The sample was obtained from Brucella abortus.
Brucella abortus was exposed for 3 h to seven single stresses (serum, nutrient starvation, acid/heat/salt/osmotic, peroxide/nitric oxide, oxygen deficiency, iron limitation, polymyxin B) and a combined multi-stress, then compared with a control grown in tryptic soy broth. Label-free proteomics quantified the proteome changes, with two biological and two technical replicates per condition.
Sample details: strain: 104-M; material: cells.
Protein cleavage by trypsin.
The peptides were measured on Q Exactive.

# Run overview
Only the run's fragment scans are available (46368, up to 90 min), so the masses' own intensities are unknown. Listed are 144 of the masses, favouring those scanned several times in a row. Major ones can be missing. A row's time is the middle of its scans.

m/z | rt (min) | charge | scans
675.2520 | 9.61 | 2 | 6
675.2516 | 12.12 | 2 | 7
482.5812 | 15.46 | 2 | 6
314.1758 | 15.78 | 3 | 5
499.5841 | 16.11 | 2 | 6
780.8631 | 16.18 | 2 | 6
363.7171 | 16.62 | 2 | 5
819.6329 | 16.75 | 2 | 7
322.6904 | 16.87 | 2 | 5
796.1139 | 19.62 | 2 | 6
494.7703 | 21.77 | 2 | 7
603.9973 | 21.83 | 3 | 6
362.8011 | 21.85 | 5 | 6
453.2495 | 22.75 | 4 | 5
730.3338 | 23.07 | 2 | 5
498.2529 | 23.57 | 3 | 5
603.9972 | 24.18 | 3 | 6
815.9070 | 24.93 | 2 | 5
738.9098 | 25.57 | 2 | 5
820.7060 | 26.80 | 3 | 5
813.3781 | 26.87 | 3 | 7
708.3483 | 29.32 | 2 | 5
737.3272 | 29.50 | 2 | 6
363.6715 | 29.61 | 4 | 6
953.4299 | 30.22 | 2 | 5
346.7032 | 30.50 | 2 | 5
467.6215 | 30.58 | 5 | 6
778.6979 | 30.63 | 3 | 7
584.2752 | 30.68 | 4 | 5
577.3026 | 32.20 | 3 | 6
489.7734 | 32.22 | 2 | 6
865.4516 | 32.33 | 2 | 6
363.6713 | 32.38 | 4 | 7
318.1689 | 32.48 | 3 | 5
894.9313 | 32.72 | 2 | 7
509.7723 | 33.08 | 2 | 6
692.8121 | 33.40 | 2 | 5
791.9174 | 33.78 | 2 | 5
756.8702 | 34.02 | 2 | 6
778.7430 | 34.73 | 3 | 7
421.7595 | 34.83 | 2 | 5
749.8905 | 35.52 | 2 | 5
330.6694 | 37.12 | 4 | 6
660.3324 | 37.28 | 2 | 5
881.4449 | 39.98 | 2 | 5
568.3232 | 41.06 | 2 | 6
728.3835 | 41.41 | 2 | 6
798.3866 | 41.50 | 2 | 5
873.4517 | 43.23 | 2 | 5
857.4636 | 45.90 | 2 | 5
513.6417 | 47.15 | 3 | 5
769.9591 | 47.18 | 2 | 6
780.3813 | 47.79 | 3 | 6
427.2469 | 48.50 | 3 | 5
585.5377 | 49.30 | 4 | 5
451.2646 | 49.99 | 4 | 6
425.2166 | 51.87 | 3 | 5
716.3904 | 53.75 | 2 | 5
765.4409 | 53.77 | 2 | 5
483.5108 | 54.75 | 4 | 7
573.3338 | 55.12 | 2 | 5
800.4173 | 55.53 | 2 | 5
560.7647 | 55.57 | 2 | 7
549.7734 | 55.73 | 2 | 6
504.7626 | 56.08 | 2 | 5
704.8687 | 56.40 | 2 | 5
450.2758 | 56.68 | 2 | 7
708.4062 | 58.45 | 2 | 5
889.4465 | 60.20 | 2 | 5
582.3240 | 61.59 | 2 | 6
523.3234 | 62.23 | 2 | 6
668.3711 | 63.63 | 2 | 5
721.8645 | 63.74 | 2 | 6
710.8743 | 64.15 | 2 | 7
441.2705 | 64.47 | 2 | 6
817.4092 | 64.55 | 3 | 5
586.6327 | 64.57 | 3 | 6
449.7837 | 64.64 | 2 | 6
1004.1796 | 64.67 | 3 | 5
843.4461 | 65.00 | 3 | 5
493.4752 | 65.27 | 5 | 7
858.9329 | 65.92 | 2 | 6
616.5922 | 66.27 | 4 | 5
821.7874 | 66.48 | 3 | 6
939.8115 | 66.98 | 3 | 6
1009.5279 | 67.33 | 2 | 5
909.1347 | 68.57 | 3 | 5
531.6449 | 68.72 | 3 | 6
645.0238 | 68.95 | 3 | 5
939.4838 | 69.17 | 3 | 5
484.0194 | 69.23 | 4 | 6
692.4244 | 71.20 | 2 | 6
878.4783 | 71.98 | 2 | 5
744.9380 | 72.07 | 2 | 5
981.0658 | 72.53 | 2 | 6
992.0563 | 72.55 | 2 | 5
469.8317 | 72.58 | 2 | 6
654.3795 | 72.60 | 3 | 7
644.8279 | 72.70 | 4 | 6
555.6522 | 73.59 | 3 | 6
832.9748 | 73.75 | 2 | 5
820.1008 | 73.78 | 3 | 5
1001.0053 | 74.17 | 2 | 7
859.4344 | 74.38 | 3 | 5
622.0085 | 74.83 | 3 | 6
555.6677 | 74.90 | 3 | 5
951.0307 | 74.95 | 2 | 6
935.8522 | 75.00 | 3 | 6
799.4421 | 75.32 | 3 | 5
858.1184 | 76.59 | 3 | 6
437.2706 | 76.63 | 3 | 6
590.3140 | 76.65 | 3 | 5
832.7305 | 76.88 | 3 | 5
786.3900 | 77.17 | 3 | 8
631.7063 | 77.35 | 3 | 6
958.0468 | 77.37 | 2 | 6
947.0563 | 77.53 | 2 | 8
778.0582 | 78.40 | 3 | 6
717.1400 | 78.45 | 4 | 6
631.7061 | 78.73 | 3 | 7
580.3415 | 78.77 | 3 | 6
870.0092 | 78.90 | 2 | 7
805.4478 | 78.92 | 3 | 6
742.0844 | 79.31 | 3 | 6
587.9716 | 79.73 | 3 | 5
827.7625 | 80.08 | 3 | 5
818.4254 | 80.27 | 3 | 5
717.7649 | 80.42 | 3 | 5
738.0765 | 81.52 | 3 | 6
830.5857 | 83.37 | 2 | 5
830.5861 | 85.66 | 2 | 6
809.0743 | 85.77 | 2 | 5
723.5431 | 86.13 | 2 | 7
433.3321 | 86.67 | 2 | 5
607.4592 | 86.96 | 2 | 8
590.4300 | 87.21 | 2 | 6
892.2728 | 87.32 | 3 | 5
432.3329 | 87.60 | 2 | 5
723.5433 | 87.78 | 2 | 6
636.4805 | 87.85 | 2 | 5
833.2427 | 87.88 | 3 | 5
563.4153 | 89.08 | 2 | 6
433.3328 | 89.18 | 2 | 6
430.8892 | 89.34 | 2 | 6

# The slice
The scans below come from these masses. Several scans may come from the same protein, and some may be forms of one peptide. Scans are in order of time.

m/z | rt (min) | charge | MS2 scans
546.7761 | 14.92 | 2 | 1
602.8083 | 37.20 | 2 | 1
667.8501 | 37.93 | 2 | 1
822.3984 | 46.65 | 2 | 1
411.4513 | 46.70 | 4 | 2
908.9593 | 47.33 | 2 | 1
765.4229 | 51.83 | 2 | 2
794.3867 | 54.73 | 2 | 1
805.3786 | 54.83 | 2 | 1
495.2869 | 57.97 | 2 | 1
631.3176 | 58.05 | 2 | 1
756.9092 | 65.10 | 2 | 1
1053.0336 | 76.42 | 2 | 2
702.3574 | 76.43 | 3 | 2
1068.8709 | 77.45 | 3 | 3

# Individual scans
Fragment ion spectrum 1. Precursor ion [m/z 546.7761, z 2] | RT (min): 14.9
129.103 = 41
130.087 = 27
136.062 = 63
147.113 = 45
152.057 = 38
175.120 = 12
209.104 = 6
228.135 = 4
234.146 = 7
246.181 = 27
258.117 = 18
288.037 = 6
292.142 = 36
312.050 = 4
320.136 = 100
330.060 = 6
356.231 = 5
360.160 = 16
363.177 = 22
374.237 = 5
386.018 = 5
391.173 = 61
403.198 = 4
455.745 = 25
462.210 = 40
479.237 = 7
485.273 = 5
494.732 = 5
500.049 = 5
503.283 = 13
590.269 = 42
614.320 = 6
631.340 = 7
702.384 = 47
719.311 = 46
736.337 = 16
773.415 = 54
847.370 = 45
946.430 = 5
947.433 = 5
Possible sequences:
- [Gln->pyro-Glu]-QAHAAQEQVK (prob. 99%)
Ions assigned: 320.136 (b3) | 391.173 (b4) | 773.415 (y7) | 702.384 (y6) | 719.311 (b7) | 847.370 (b8) | 147.113 (y1) | 590.269 (b6) | 129.103 (y1-H2O) | 462.210 (b5) | 292.142 (a3) | 130.087 (y1-NH3) | 246.181 (y2) | 455.745 (y8++) | 363.177 (a4) | 360.160 (b7++) | 503.283 (y4) | 631.340 (y5) | 614.320 (y5-NH3) | 209.104 (internal AH) | 356.231 (y3-H2O) | 947.433 (b9 isotope) | 485.273 (y4-H2O) | 374.237 (y3) | 946.430 (b9) | 228.135 (internal QV)

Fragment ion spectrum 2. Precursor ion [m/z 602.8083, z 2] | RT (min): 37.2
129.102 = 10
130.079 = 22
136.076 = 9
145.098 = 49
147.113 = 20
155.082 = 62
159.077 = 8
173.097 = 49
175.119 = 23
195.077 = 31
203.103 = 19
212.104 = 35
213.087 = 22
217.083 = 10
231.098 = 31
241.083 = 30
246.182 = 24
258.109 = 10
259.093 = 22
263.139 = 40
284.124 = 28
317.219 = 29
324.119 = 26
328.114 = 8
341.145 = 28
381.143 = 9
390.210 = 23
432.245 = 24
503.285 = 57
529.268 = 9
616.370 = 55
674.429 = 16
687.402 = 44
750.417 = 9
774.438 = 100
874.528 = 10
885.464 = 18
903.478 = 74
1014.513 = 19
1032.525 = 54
Possible sequences:
- ATEESAIADAVK (prob. 99%)
Ions assigned: 774.438 (y8) | 903.478 (y9) | 155.082 (b2-H2O) | 503.285 (y5) | 616.370 (y6) | 1032.525 (y10) | 145.098 (a2) | 687.402 (y7) | 231.098 (internal TE) | 241.083 (internal EE-H2O) | 317.219 (y3) | 284.124 (b3-H2O) | 246.182 (y2) | 432.245 (y4) | 259.093 (internal EE) | 213.087 (internal TE-H2O) | 147.113 (y1) | 203.103 (internal TE-CO) | 1014.513 (y10-H2O) | 885.464 (y9-H2O) | 217.083 (internal ES) | 129.102 (y1-H2O) | 258.109 (internal ADA) | 159.077 (internal SA)

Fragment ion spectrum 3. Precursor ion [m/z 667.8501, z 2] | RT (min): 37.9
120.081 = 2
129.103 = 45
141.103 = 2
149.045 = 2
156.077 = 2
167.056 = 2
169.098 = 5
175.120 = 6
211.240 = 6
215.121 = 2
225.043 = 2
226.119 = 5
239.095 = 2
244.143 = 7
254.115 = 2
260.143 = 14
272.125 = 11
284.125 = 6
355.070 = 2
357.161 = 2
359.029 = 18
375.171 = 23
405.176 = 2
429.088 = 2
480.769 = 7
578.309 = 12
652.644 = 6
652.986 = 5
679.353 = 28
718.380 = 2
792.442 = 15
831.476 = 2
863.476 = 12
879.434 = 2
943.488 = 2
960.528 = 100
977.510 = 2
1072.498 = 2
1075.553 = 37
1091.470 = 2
Possible sequences:
- MKDPAITGAFQR (prob. 99%)
Ions assigned: 960.528 (y9) | 1075.553 (y10) | 679.353 (y6) | 375.171 (b3) | 792.442 (y7) | 260.143 (b2) | 863.476 (y8) | 578.309 (y5) | 480.769 (y9++) | 175.120 (y1) | 284.125 (internal DPA) | 169.098 (internal PA) | 357.161 (b3-H2O) | 141.103 (internal PA-CO) | 120.081 (imm(F))

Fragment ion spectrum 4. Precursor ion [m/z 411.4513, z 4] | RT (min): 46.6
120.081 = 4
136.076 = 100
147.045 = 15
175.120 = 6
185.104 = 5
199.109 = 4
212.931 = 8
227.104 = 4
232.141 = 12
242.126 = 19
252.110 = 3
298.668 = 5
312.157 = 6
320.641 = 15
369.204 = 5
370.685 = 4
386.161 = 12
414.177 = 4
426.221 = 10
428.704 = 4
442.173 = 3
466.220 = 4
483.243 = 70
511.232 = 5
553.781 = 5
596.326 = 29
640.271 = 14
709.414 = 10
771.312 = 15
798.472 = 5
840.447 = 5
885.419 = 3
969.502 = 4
Possible sequences:
- YPEFHEMLLGGHGR (prob. 99%)
Ions assigned: 136.076 (imm(Y)) | 483.243 (y5) | 596.326 (y6) | 242.126 (y5++) | 771.312 (internal PEFHEM) | 640.271 (internal PEFHE) | 232.141 (y2) | 426.221 (y4) | 709.414 (y7) | 175.120 (y1) | 840.447 (y8) | 185.104 (y3++) | 298.668 (y6++) | 369.204 (y3) | 511.232 (internal PEFH) | 553.781 (y10++) | 199.109 (internal PE-CO) | 120.081 (imm(F)) | 227.104 (internal PE) | 370.685 (y13++++) | 969.502 (y9) | 466.220 (y5-NH3) | 414.177 (internal EFH) | 252.110 (internal GGH)

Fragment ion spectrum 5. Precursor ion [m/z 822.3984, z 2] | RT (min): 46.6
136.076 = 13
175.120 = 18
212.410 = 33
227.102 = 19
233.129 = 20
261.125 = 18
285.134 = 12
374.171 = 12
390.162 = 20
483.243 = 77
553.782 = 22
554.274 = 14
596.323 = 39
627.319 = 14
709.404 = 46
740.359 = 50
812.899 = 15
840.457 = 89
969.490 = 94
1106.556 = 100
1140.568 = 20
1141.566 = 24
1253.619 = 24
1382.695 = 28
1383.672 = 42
Possible sequences:
- YPEFHEMLLGGHGR isolated at M+1 (prob. 99%)
Ions assigned: 1106.556 (y10) | 969.490 (y9) | 840.457 (y8) | 483.243 (y5) | 740.359 (y13++) | 709.404 (y7) | 596.323 (y6) | 1253.619 (y11) | 553.782 (y10++) | 390.162 (b3) | 233.129 (a2) | 227.102 (internal PE) | 175.120 (y1) | 261.125 (b2) | 812.899 (p-H2O++) | 627.319 (y11++) | 136.076 (imm(Y)) | 374.171 (internal PEF) | 285.134 (internal FH)

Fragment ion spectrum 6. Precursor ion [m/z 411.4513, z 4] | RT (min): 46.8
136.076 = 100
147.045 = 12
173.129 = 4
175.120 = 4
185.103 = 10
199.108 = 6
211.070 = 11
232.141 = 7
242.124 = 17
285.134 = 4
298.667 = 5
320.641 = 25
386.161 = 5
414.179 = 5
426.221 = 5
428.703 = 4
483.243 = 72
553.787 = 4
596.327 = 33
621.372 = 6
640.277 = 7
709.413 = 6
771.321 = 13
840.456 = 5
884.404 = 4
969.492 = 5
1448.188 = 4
The same precursor as scan 4 and at about the same time. Shared peaks include scan 4's y5, y5++, y6, y6++, y7, y8, y9 and y10++.
Possible sequences:
- YPEFHEMLLGGHGR (prob. 99%)
Ions assigned: 136.076 (imm(Y)) | 483.243 (y5) | 596.327 (y6) | 242.124 (y5++) | 185.103 (y3++) | 640.277 (internal PEFHE) | 232.141 (y2) | 709.413 (y7) | 969.492 (y9) | 298.667 (y6++) | 414.179 (internal EFH) | 426.221 (y4) | 840.456 (y8) | 175.120 (y1) | 553.787 (y10++) | 285.134 (internal FH)

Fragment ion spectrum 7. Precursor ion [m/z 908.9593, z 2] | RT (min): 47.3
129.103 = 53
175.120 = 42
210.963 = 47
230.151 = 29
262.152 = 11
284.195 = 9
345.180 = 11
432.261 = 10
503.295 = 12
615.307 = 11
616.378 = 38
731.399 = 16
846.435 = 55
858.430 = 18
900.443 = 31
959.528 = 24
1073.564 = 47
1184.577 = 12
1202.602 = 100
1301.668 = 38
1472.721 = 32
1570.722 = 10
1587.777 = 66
Possible sequences:
- TKDGNVENIDDLAGLSR (prob. 99%)
Ions assigned: 1202.602 (y11) | 1587.777 (y15) | 846.435 (y8) | 1073.564 (y10) | 175.120 (y1) | 1301.668 (y12) | 616.378 (y6) | 1472.721 (y14) | 900.443 (p-NH3++) | 230.151 (b2) | 959.528 (y9) | 858.430 (y16++) | 731.399 (y7) | 503.295 (y5) | 1184.577 (y11-H2O) | 345.180 (b3) | 615.307 (b6) | 262.152 (y2) | 432.261 (y4) | 1570.722 (y15-NH3)

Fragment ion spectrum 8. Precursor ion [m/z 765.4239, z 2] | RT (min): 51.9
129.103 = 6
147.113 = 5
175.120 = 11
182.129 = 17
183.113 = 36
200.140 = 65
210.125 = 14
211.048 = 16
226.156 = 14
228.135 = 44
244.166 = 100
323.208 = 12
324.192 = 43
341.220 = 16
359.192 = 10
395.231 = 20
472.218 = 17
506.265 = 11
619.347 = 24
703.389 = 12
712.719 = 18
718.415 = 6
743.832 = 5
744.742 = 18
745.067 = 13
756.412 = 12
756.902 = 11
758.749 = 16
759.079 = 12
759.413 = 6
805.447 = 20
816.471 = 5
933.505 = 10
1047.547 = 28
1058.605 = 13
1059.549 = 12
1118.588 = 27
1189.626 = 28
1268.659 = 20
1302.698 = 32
Possible sequences:
- QVLAANQSVLFDPK (prob. 99%)
Ions assigned: 244.166 (y2) | 200.140 (a2) | 228.135 (b2) | 324.192 (b3-NH3) | 1302.698 (y12) | 1189.626 (y11) | 1047.547 (y9) | 1118.588 (y10) | 619.347 (y5) | 395.231 (b4-NH3) | 1268.659 (b12-H2O) | 805.447 (y7) | 341.220 (b3) | 226.156 (y2-H2O) | 210.125 (b2-H2O) | 323.208 (b3-H2O) | 756.412 (p-H2O++) | 756.902 (p-NH3++) | 506.265 (y4) | 359.192 (y3) | 933.505 (y8) | 718.415 (y6) | 129.103 (y1-H2O) | 147.113 (y1)
Likely also present: AREDEIIGPIFNR (2+, m/z 765.41): 175.120 (y1) | 472.218 (b4) | 703.389 (y6) | 816.471 (y7) | 1058.605 (y9)

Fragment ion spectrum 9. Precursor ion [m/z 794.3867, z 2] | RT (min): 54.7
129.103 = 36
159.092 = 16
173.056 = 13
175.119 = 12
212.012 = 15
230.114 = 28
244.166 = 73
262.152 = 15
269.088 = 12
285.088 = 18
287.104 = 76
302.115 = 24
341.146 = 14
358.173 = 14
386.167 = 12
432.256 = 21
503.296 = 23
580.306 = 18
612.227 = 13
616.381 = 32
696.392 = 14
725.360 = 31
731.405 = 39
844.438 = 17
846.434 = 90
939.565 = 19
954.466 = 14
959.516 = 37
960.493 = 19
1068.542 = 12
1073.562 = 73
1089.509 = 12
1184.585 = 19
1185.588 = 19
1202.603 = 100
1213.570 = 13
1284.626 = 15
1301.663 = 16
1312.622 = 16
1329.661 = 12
Against scan 7, the neutral mass is about 229.15 Da lighter. Recurring here: that scan's y5, y6, y7, y8, y9, y10, y11 and y12. Shifted by that mass: that scan's b6 to 386.167 (b4 here).
Possible sequences:
- DGNVENIDDLAGLSR (prob. 99%)
Ions assigned: 1202.603 (y11) | 846.434 (y8) | 287.104 (b3) | 1073.562 (y10) | 731.405 (y7) | 959.516 (y9) | 616.381 (y6) | 503.296 (y5) | 432.256 (y4) | 1185.588 (y11-NH3) | 1184.585 (y11-H2O) | 1301.663 (y12) | 262.152 (y2) | 358.173 (a4) | 173.056 (b2) | 612.227 (b6-NH3) | 269.088 (b3-H2O) | 386.167 (b4) | 175.119 (y1)

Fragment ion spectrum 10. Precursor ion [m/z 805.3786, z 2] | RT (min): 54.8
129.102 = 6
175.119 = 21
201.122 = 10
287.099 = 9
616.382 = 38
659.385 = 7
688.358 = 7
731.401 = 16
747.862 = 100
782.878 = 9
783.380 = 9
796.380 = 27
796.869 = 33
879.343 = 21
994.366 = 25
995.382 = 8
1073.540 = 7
Possible sequences:
- DGNVENIDDLAGLSR with a sodium ion in place of a proton (+21.982 Da) (unlocalised) (prob. 40%)
Ions assigned: 747.862 (y14++) | 616.382 (y6) | 796.869 (p-NH3++) | 796.380 (p-H2O++) | 994.366 (b9) | 175.119 (y1) | 879.343 (b8) | 731.401 (y7) | 201.122 (internal LS) | 287.099 (b3) | 1073.540 (y10)

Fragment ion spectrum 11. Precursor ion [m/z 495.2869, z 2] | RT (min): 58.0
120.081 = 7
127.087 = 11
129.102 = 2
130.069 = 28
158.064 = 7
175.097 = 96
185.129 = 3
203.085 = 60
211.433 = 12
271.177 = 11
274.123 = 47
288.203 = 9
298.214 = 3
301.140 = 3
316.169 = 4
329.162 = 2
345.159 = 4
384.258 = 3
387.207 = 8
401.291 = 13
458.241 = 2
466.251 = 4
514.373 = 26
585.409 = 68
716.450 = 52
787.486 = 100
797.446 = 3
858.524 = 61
Possible sequences:
- MAAMALIIR (prob. 99%)
Ions assigned: 787.486 (y7) | 585.409 (y5) | 858.524 (y8) | 203.085 (b2) | 716.450 (y6) | 274.123 (b3) | 514.373 (y4) | 401.291 (y3) | 271.177 (y2-NH3) | 288.203 (y2) | 387.207 (internal AMAL) | 316.169 (internal MAL) | 345.159 (internal AAMA) | 298.214 (internal ALI) | 185.129 (internal AL) | 797.446 (b8-H2O) | 384.258 (y3-NH3)

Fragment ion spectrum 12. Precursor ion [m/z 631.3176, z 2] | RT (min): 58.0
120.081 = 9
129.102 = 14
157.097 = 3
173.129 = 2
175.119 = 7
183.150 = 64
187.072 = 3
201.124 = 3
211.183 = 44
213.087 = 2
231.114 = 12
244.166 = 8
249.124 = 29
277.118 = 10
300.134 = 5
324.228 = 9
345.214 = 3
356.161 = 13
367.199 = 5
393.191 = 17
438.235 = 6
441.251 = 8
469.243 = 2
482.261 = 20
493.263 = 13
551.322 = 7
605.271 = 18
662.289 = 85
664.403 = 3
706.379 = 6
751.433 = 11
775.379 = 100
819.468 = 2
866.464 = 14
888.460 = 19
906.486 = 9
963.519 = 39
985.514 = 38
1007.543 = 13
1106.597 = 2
Possible sequences:
- EFPILGPDSMR (prob. 99%)
Ions assigned: 775.379 (y7) | 662.289 (y6) | 985.514 (y9) | 249.124 (a2) | 888.460 (y8) | 605.271 (y5) | 393.191 (y3) | 356.161 (b3-H2O) | 493.263 (y9++) | 277.118 (b2) | 120.081 (imm(F)) | 324.228 (internal PIL) | 175.119 (y1) | 469.243 (b4-H2O) | 213.087 (internal PD)
Likely also present: ADLPDSLLAGYK (2+, m/z 631.84): 187.072 (b2) | 367.199 (y3) | 438.235 (y4) | 551.322 (y5) | 664.403 (y6) | 751.433 (y7) | 866.464 (y8) | 963.519 (y9)

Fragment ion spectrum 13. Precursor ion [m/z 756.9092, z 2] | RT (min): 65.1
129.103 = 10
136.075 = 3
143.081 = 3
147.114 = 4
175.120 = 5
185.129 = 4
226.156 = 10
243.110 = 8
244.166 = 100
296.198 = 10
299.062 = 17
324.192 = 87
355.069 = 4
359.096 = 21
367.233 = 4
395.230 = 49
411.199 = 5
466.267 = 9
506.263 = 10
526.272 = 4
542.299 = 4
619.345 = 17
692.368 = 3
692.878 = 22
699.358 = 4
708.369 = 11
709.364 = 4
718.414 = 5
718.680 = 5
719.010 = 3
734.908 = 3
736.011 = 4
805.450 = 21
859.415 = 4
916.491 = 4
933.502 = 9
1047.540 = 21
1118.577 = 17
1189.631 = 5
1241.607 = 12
Compared with scan 8, this peptide measures about 17.03 Da lighter. Shared peaks include that scan's y4, y5, y6, y7, y8, y9, y10 and y11. Shifted by that mass: scan 8's b3 to 324.192.
Possible sequences:
- [Gln->pyro-Glu]-QVLAANQSVLFDPK (prob. 99%)
Ions assigned: 244.166 (y2) | 324.192 (b3) | 395.230 (b4) | 692.878 (y13-NH3++) | 1047.540 (y9) | 805.450 (y7) | 1118.577 (y10) | 619.345 (y5) | 708.369 (b7) | 226.156 (y2-H2O) | 506.263 (y4) | 296.198 (a3) | 129.103 (y1-H2O) | 466.267 (b5) | 933.502 (y8) | 243.110 (internal NQ) | 1189.631 (y11) | 718.414 (y6) | 185.129 (internal LA) | 147.114 (y1) | 367.233 (a4) | 916.491 (y8-NH3) | 143.081 (internal AA)

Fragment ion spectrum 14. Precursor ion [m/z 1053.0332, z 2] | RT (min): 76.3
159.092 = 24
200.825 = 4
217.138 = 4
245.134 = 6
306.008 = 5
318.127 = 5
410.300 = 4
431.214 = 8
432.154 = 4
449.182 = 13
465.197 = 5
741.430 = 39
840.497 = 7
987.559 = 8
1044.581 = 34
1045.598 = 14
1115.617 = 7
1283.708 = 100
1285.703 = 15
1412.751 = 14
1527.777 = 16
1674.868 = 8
Possible sequences:
- IMWFDEPAAGFVPVAGELR (prob. 99%)
Ions assigned: 1283.708 (y13) | 741.430 (y7) | 1044.581 (y10) | 159.092 (imm(W)) | 1527.777 (y15) | 1412.751 (y14) | 449.182 (internal WFD) | 987.559 (y9) | 431.214 (b3) | 1115.617 (y11) | 840.497 (y8) | 245.134 (b2) | 465.197 (internal MWF) | 318.127 (internal MW) | 217.138 (a2)

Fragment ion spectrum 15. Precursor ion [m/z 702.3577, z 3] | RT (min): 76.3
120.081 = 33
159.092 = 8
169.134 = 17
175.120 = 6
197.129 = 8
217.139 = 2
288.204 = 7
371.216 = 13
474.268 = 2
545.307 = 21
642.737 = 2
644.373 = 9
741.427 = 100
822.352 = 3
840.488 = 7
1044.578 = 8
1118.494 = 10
Same neutral mass as scan 14, at another charge and at about the same time. Shared peaks include scan 14's y7, y8 and y10.
Possible sequences:
- IMWFDEPAAGFVPVAGELR (prob. 99%)
Ions assigned: 741.427 (y7) | 120.081 (imm(F)) | 545.307 (y5) | 169.134 (internal VP-CO) | 371.216 (y7++) | 1118.494 (b10) | 644.373 (y6) | 159.092 (imm(W)) | 197.129 (internal VP) | 1044.578 (y10) | 840.488 (y8) | 288.204 (y2) | 175.120 (y1) | 822.352 (b6) | 217.139 (a2) | 474.268 (y4)

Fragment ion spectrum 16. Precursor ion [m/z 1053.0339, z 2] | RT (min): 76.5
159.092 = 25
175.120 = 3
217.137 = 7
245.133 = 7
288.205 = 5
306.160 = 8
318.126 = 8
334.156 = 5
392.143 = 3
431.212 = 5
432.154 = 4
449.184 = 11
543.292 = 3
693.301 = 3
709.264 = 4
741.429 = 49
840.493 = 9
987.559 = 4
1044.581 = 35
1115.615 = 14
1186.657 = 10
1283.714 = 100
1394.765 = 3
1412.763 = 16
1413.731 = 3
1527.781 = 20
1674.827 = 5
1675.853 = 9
The same precursor as scan 14 and at about the same time. The peaks in common include that scan's y7, y8, y9, y10, y11, y13, y14 and y15.
Possible sequences:
- IMWFDEPAAGFVPVAGELR (prob. 99%)
Ions assigned: 1283.714 (y13) | 741.429 (y7) | 1044.581 (y10) | 159.092 (imm(W)) | 1527.781 (y15) | 1412.763 (y14) | 1115.615 (y11) | 449.184 (internal WFD) | 1186.657 (y12) | 840.493 (y8) | 306.160 (internal WF-CO) | 318.126 (internal MW) | 245.133 (b2) | 217.137 (a2) | 1674.827 (y16) | 431.212 (b3) | 334.156 (internal WF) | 288.205 (y2) | 987.559 (y9) | 1394.765 (y14-H2O) | 543.292 (internal PAAGFV) | 392.143 (internal FDE) | 175.120 (y1) | 693.301 (b5)

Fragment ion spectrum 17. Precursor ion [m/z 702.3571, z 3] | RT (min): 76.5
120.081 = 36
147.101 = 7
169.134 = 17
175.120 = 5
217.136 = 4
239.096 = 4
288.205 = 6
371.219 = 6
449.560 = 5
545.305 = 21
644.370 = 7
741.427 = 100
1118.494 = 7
The same precursor as scan 15 and at about the same time. Recurring here: scan 15's b10, y1, y2, y5, y6, y7 and y7++.
Possible sequences:
- IMWFDEPAAGFVPVAGELR (prob. 90%)
Ions assigned: 741.427 (y7) | 120.081 (imm(F)) | 545.305 (y5) | 644.370 (y6) | 1118.494 (b10) | 288.205 (y2) | 371.219 (y7++) | 175.120 (y1) | 217.136 (a2)

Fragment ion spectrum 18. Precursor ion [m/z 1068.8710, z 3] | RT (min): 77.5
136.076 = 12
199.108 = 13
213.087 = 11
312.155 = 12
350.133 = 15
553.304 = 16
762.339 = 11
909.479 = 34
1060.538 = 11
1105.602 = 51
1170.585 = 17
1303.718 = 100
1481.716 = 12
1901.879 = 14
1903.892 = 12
Possible sequences:
- ISAVPFHMWTPDVYEGAPTPVTAFFAGAPK (prob. 60%)
Ions assigned: 1105.602 (y11) | 909.479 (y9) | 1170.585 (b10) | 553.304 (y11++) | 350.133 (internal YEG) | 1901.879 (b17) | 199.108 (internal TP) | 1481.716 (b13) | 312.155 (internal PDV) | 136.076 (imm(Y)) | 213.087 (internal PD)

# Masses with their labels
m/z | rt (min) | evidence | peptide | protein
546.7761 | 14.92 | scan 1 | [Gln->pyro-Glu]-QAHAAQEQVK | Outer membrane protein, hypothetical (Q57DK0)
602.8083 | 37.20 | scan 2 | ATEESAIADAVK | Outer membrane protein, hypothetical (Q57DK0)
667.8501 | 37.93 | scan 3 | MKDPAITGAFQR | Outer membrane protein, hypothetical (Q57DK0)
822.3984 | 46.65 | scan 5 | YPEFHEMLLGGHGR isolated at M+1 | Outer membrane protein, hypothetical (Q57DK0)
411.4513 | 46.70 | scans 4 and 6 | YPEFHEMLLGGHGR | Outer membrane protein, hypothetical (Q57DK0)
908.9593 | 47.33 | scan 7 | TKDGNVENIDDLAGLSR | nuoN
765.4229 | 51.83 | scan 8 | QVLAANQSVLFDPK | Outer membrane protein, hypothetical (Q57DK0)
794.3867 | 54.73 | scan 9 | DGNVENIDDLAGLSR | nuoN
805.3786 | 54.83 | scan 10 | DGNVENIDDLAGLSR, carrying a sodium ion in place of a proton (+21.982 Da) at an undetermined site (only a guess) | nuoN, if the peptide is right
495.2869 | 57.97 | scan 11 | MAAMALIIR | nuoN
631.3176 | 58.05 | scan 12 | EFPILGPDSMR | Outer membrane protein, hypothetical (Q57DK0)
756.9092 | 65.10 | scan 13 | [Gln->pyro-Glu]-QVLAANQSVLFDPK | Outer membrane protein, hypothetical (Q57DK0)
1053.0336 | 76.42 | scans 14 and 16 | IMWFDEPAAGFVPVAGELR | nuoN
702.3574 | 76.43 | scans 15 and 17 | IMWFDEPAAGFVPVAGELR | nuoN
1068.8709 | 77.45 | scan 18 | ISAVPFHMWTPDVYEGAPTPVTAFFAGAPK (uncertain) | nuoN, if the peptide is right

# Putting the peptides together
- Scans 1, 2, 3, 4, 5, 6, 8, 12 and 13: 6 peptides of Outer membrane protein, hypothetical (BruAb1_0920, Q57DK0). These scans cover residues 75-98, 146-156, 172-197 and 209-220 of its 265 residues.
- Scans 7, 9, 11, 14, 15, 16 and 17: 4 peptides of NADH-quinone oxidoreductase subunit N (nuoN, Q57DT8). These scans cover residues 249-257, 348-364 and 428-446 of its 478 residues. Scans 10 and 18 may belong here too.